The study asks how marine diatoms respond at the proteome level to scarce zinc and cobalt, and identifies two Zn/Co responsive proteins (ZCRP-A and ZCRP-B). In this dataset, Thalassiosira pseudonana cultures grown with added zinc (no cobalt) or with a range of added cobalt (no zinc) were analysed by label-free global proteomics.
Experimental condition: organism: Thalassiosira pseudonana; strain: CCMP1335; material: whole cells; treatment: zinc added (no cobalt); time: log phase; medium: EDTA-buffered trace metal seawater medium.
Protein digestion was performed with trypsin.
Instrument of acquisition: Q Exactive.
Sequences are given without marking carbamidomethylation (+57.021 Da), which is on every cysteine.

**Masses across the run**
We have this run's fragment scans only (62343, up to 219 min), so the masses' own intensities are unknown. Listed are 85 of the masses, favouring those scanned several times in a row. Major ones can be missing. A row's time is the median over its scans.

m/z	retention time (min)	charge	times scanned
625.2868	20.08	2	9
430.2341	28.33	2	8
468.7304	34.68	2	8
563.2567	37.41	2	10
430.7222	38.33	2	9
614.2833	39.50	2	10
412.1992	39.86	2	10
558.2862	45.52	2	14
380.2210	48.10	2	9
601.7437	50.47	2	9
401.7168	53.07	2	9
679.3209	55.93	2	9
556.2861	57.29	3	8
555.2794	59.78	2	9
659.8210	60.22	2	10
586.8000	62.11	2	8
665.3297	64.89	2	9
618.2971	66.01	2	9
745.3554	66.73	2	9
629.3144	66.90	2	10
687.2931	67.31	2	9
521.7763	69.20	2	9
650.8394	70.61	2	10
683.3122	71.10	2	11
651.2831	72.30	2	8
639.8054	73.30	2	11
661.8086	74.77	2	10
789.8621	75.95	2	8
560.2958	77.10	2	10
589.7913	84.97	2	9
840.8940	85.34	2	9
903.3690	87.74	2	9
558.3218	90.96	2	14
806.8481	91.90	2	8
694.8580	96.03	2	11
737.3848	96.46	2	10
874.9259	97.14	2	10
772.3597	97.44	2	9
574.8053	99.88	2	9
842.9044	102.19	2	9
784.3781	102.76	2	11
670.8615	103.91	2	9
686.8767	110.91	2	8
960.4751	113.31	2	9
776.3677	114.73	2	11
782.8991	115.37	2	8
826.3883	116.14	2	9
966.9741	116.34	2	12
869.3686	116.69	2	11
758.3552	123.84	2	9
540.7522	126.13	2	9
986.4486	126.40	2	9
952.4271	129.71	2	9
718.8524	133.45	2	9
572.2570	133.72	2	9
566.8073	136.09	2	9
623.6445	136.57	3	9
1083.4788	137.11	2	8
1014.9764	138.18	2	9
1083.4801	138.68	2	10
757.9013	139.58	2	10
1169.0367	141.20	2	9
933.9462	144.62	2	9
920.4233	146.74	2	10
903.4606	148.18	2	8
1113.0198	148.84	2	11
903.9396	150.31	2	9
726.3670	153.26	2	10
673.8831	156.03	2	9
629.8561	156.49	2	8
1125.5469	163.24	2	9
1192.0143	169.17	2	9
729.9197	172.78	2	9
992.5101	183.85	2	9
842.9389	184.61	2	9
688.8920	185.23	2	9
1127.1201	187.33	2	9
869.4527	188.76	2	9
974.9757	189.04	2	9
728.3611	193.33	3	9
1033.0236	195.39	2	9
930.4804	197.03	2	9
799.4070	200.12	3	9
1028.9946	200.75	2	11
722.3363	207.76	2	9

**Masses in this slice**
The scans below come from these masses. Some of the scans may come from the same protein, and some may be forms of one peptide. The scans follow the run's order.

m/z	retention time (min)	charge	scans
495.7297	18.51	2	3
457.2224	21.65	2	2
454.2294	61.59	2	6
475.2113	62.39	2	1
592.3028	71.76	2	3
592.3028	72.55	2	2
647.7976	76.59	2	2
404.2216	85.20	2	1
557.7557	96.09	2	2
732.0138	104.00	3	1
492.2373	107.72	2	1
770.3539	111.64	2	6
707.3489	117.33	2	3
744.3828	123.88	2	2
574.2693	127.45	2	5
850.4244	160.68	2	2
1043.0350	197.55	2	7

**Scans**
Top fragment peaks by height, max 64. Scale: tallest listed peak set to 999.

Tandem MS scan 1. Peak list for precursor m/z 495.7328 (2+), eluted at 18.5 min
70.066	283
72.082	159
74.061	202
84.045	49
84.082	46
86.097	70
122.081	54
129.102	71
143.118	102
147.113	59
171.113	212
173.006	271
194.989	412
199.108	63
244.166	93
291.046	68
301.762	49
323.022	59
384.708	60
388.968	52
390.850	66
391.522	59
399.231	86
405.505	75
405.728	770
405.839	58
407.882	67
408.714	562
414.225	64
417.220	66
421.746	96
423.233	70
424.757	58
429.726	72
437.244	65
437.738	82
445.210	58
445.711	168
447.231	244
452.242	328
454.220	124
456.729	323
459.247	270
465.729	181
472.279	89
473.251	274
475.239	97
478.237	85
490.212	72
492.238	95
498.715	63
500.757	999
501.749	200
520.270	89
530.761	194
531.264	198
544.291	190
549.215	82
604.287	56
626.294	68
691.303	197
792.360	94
Peak annotations:
147.113 y1
244.166 y2
475.239 y4
604.287 y5
691.303 y6
792.360 y7
445.210 y8++
199.108 b2
129.102 y1-H2O
74.061 a1
171.113 a2
70.066 immonium P
84.045 immonium E-H2O
84.082 immonium K-NH3
Candidate sequences:
- TPTSEACPK 0.90

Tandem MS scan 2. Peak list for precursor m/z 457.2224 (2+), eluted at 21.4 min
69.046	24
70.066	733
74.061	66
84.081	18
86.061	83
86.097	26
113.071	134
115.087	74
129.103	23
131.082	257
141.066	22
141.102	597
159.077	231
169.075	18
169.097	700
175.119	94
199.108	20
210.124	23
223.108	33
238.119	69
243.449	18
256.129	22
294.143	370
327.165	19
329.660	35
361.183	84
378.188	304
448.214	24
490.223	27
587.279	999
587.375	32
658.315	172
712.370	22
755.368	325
Peak annotations:
175.119 y1
361.183 y3
490.223 y4
587.279 y5
294.143 y5++
658.315 y6
329.660 y6++
755.368 y7
378.188 y7++
159.077 b2
256.129 b3
327.165 b4
141.066 b2-H2O
238.119 b3-H2O
131.082 a2
448.214 precursor-H2O++
141.102 internal-PA-CO
169.097 internal-PA
199.108 internal-TP
70.066 immonium P
74.061 immonium T
Candidate sequences:
- GTPAPEGER 0.99

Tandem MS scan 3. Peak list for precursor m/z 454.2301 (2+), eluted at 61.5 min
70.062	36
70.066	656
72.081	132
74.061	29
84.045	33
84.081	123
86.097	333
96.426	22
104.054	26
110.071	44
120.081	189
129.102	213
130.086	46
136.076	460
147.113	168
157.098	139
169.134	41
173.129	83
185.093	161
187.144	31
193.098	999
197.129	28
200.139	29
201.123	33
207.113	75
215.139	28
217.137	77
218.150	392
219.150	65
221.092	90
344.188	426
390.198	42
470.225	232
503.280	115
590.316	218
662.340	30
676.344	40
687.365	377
Peak annotations:
147.113 y1
218.150 y2
390.198 y4
503.280 y5
590.316 y6
687.365 y7
344.188 y7++
221.092 b2
129.102 y1-H2O
130.086 y1-NH3
200.139 y2-H2O
201.123 y2-NH3
193.098 a2
157.098 internal-PS-CO
185.093 internal-PS
470.225 internal-PSIGD
70.066 immonium P
84.081 immonium K-NH3
86.097 immonium L/I
136.076 immonium Y
Candidate sequences:
- GYPSIGDAK 0.99

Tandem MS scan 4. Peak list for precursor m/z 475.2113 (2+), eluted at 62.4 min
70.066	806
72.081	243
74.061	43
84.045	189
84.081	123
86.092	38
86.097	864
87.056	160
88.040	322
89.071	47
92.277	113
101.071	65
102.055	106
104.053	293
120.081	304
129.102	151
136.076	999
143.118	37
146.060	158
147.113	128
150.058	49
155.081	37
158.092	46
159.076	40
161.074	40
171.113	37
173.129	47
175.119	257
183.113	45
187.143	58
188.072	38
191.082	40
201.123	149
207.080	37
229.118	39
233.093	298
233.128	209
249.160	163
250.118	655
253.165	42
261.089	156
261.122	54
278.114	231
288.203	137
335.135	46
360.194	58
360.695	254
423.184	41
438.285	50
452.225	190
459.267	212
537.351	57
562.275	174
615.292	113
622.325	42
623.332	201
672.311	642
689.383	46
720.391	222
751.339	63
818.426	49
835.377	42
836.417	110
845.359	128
Peak annotations:
175.119 y1
452.225 y4
615.292 y5
672.311 y6
835.377 y7
278.114 b2
335.135 b3
158.092 y1-NH3
261.089 b2-NH3
87.056 a1
250.118 a2
136.076 immonium Y
Candidate sequences:
- NYGYGGYR 0.99

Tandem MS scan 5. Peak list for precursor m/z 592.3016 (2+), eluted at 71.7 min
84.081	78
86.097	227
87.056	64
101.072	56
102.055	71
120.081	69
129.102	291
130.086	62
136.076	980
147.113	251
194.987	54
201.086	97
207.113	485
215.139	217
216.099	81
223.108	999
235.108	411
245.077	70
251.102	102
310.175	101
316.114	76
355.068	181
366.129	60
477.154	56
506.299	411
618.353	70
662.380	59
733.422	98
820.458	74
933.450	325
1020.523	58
Peak annotations:
147.113 y1
310.175 y2
506.299 y4
662.380 y6
733.422 y7
820.458 y8
1020.523 y10
235.108 b2
129.102 y1-H2O
130.086 y1-NH3
207.113 a2
201.086 internal-AE
216.099 internal-SAG
84.081 immonium K-NH3
102.055 immonium E
136.076 immonium Y
Candidate sequences:
- YAESAGVPVYK 0.99

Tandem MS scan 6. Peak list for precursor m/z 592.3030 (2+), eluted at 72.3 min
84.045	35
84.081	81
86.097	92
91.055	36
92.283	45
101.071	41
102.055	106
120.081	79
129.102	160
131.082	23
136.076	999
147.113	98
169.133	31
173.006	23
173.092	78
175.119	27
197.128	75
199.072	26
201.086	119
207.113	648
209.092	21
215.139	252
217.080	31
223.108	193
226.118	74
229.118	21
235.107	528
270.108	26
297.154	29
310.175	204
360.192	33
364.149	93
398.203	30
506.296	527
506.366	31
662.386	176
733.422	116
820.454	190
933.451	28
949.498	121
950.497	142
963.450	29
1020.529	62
The same precursor as scan 5. The peaks in common include that scan's b2, y1, y2, y4, y6, y7, y8 and y10.
Peak annotations:
147.113 y1
310.175 y2
506.296 y4
662.386 y6
733.422 y7
820.454 y8
949.498 y9
1020.529 y10
235.107 b2
364.149 b3
129.102 y1-H2O
207.113 a2
169.133 internal-VP-CO
173.092 internal-AE-CO
197.128 internal-VP
199.072 internal-ES-H2O
201.086 internal-AE
217.080 internal-ES
360.192 internal-PVY
84.045 immonium E-H2O
84.081 immonium K-NH3
102.055 immonium E
136.076 immonium Y
950.497 y9 13C
Candidate sequences:
- YAESAGVPVYK 0.99

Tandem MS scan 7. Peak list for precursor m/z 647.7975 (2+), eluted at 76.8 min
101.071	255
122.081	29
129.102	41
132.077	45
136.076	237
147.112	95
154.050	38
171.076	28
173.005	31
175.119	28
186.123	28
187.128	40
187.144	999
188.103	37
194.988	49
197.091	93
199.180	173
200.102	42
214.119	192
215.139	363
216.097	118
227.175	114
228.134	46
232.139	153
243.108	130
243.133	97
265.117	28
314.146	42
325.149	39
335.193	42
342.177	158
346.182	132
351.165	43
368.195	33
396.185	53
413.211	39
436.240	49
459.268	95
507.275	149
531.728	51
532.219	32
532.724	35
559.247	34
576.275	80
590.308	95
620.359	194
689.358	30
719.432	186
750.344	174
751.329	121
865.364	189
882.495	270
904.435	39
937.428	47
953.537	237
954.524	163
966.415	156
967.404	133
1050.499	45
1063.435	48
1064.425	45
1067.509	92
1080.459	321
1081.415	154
Peak annotations:
175.119 y1
232.139 y2
346.182 y3
459.268 y4
590.308 y5
750.344 y6
865.364 y7
966.415 y8
1080.459 y9
215.139 b2
531.728 y9-H2O++
532.219 y9-NH3++
187.144 a2
532.724 y9-NH3++ 13C
Candidate sequences:
- TLNTDCMINGR 0.99
Probably mixed in: VNQAYVIATSTK (2+, m/z 647.85): y1 147.112, b2 214.119, y3 335.193, b3 342.177, b4 413.211, y4 436.240, y5 507.275, b5 576.275, y6 620.359, y7 719.432, y8 882.495

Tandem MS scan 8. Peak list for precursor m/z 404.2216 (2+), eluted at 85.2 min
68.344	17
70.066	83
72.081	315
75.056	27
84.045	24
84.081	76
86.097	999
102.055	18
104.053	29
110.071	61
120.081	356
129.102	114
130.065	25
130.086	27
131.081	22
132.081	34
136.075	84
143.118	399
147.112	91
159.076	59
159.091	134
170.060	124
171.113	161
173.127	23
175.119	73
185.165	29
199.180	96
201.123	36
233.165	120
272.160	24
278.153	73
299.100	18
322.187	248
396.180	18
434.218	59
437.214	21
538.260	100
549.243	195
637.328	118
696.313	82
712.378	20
Peak annotations:
175.119 y1
322.187 y2
437.214 y3
538.260 y4
637.328 y5
171.113 b2
143.118 a2
173.127 internal-VT-CO
201.123 internal-VT
72.081 immonium V
86.097 immonium L/I
120.081 immonium F
Candidate sequences:
- GIVTDFR 0.70

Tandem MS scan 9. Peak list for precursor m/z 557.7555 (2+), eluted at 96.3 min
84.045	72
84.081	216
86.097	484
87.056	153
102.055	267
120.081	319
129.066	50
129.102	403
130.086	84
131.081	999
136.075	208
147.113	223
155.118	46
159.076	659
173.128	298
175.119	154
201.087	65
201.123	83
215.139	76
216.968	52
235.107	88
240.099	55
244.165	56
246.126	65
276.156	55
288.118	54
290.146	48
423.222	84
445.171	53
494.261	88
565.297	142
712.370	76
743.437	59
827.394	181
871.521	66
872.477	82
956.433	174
Peak annotations:
147.113 y1
276.156 y2
423.222 y3
494.261 y4
565.297 y5
712.370 y6
827.394 y7
956.433 y8
159.076 b2
288.118 b3
129.102 y1-H2O
130.086 y1-NH3
131.081 a2
201.087 internal-AE
84.045 immonium E-H2O
84.081 immonium K-NH3
102.055 immonium E
120.081 immonium F
Candidate sequences:
- SAEDFAAFEK 0.99

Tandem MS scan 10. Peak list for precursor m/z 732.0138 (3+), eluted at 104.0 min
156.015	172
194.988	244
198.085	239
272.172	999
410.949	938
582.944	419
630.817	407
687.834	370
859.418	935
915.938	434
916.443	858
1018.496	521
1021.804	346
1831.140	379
Peak annotations:
272.172 y2
630.817 y11++
859.418 y15++
916.443 y16++
1018.496 y18++
198.085 b3-H2O
Candidate sequences:
- ASGFNDNLN[+0.9840]GTERPATFEPR 0.50
- ASGFNDN[+0.9840]LNGTERPATFEPR 0.35

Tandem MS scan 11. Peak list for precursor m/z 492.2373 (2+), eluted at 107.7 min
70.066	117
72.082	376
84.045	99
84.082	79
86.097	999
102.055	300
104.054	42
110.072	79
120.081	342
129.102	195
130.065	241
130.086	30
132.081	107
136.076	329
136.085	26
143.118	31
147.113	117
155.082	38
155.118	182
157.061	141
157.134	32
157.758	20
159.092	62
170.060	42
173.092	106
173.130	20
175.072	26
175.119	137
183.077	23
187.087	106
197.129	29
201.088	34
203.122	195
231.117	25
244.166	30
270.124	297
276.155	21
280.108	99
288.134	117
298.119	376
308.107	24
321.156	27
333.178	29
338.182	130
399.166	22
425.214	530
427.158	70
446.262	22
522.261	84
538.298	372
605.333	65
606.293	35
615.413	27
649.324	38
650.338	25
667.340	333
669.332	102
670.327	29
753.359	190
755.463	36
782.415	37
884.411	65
Peak annotations:
147.113 y1
276.155 y2
333.178 y3
446.262 y4
606.293 y5
753.359 y6
884.411 y7
231.117 b2
129.102 y1-H2O
130.086 y1-NH3
203.122 a2
72.082 immonium V
84.045 immonium E-H2O
84.082 immonium K-NH3
86.097 immonium L/I
102.055 immonium E
104.054 immonium M
120.081 immonium F
Candidate sequences:
- VMFCIGEK 0.99

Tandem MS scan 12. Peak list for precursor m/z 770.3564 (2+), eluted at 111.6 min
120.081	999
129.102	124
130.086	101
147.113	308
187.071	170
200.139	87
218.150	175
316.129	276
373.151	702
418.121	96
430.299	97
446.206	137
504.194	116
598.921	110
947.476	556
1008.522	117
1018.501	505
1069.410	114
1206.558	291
Peak annotations:
147.113 y1
218.150 y2
430.299 y4
947.476 y9
1018.501 y10
1206.558 y12
187.071 b2
129.102 y1-H2O
130.086 y1-NH3
200.139 y2-H2O
316.129 b3-H2O
373.151 b4-H2O
504.194 b5-H2O
120.081 immonium F
Candidate sequences:
- EGFGMAGEDSELVAK 0.99

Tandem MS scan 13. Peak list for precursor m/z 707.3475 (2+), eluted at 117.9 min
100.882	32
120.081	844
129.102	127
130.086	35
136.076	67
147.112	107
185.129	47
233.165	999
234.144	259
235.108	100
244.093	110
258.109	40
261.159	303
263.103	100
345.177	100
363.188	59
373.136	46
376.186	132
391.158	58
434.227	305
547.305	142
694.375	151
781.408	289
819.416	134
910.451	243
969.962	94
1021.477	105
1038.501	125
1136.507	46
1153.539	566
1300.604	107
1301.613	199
Peak annotations:
147.112 y1
234.144 y2
363.188 y3
434.227 y4
547.305 y5
694.375 y6
781.408 y7
910.451 y8
1038.501 y9
1153.539 y10
1300.604 y11
261.159 b2
376.186 b3
129.102 y1-H2O
130.086 y1-NH3
345.177 y3-H2O
1021.477 y9-NH3
1136.507 y10-NH3
233.165 a2
185.129 internal-IA
235.108 internal-SF
244.093 internal-DQ
258.109 internal-QE
263.103 internal-FD
373.136 internal-DQE
391.158 internal-FDQ
120.081 immonium F
Candidate sequences:
- IFDQESFIAESK 0.99

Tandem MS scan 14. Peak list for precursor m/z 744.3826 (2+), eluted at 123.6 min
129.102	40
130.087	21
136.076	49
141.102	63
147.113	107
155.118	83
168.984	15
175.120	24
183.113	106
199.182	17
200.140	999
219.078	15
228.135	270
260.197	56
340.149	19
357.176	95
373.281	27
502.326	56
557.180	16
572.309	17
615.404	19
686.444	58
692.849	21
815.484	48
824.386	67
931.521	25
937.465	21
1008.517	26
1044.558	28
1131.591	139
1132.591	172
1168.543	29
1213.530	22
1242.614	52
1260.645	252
Peak annotations:
147.113 y1
260.197 y2
373.281 y3
502.326 y4
615.404 y5
686.444 y6
815.484 y7
1044.558 y9
1131.591 y10
1260.645 y11
228.135 b2
357.176 b3
129.102 y1-H2O
130.087 y1-NH3
1242.614 y11-H2O
340.149 b3-NH3
200.140 a2
1132.591 y10 13C
Candidate sequences:
- NIESNDEALEIIK 0.99

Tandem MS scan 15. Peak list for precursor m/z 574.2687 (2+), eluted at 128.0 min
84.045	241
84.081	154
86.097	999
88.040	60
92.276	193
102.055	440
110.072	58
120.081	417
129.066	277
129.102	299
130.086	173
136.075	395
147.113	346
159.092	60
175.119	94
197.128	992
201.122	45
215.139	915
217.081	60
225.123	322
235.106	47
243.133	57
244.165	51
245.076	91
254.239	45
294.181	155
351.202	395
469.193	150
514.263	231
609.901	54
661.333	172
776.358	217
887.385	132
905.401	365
Peak annotations:
147.113 y1
294.181 y2
351.202 y3
514.263 y4
661.333 y5
776.358 y6
905.401 y7
243.133 b2
129.102 y1-H2O
130.086 y1-NH3
887.385 y7-H2O
225.123 b2-H2O
469.193 b4-H2O
102.055 a1
215.139 a2
217.081 internal-ED-CO
245.076 internal-ED
84.045 immonium E-H2O
84.081 immonium K-NH3
86.097 immonium L/I
88.040 immonium D
120.081 immonium F
136.075 immonium Y
Candidate sequences:
- EIEDFYGFK 0.99

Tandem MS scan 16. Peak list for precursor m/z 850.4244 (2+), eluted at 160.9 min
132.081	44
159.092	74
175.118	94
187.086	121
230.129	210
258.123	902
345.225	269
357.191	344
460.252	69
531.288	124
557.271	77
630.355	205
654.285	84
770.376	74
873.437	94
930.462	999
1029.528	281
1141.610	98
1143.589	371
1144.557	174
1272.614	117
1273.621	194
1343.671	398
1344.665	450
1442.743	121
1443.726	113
Peak annotations:
175.118 y1
345.225 y3
460.252 y4
531.288 y5
630.355 y6
873.437 y8
930.462 y9
1029.528 y10
1272.614 y12
258.123 b2
357.191 b3
557.271 b5
770.376 b7
654.285 b6-NH3
230.129 a2
159.092 immonium W
Candidate sequences:
- AWVAENVGQDVADAVR 0.99

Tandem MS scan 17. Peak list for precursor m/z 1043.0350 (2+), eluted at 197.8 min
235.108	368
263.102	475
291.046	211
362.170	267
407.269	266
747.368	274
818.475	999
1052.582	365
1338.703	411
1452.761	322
Peak annotations:
407.269 y3
818.475 y7
1052.582 y9
1338.703 y12
263.102 b2
362.170 b3
747.368 b7
235.108 a2
Candidate sequences:
- DFVSANLNTASFPTVNFIK 0.90

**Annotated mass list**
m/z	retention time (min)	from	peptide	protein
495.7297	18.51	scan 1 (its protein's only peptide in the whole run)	TPTSEACPK	2-dehydro-3-deoxy-phosphogluconate aldolase (A0AAD3HAD6) (rests on one peptide)
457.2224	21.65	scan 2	GTPAPEGER	TPI2
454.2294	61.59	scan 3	GYPSIGDAK	Phosphoadenosine-phosphosulphate reductase (B8CCL3)
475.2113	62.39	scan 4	NYGYGGYR	Uncharacterized protein (B8CBZ6)
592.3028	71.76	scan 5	YAESAGVPVYK	Phosphoadenosine-phosphosulphate reductase (B8CCL3)
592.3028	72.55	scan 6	YAESAGVPVYK	Phosphoadenosine-phosphosulphate reductase (B8CCL3)
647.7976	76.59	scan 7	TLNTDCMINGR	Phosphoadenosine-phosphosulphate reductase (B8CCL3)
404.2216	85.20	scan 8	GIVTDFR (uncertain)	ASA, if the peptide is right
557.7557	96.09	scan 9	SAEDFAAFEK	Phosphoadenosine-phosphosulphate reductase (B8CCL3)
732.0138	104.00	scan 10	ASGFNDNLN[+0.9840]GTERPATFEPR (site uncertain)	ASA
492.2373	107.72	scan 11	VMFCIGEK	TPI2
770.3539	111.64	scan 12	EGFGMAGEDSELVAK	TPI2
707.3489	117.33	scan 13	IFDQESFIAESK	Phosphoadenosine-phosphosulphate reductase (B8CCL3)
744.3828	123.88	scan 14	NIESNDEALEIIK	Phosphoadenosine-phosphosulphate reductase (B8CCL3)
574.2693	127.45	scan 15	EIEDFYGFK	Phosphoadenosine-phosphosulphate reductase (B8CCL3)
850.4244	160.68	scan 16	AWVAENVGQDVADAVR	TPI2
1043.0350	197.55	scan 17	DFVSANLNTASFPTVNFIK	Phosphoadenosine-phosphosulphate reductase (B8CCL3)

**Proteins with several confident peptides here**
- Scans 2, 11, 12 and 16: 4 peptides of Triosephosphate isomerase (TPI2, B5YLS7, Thalassiosira pseudonana). These scans cover residues 16-24, 121-135, 147-154 and 216-231 of its 276 residues.
- Scans 3, 5, 6, 7, 9, 13, 14, 15 and 17: 8 peptides of Phosphoadenosine-phosphosulphate reductase (THAPSDRAFT_24887, B8CCL3, Thalassiosira pseudonana). These scans cover residues 51-62, 135-143, 191-201, 256-264, 337-349, 376-386, 394-412 and 426-435 of its 438 residues.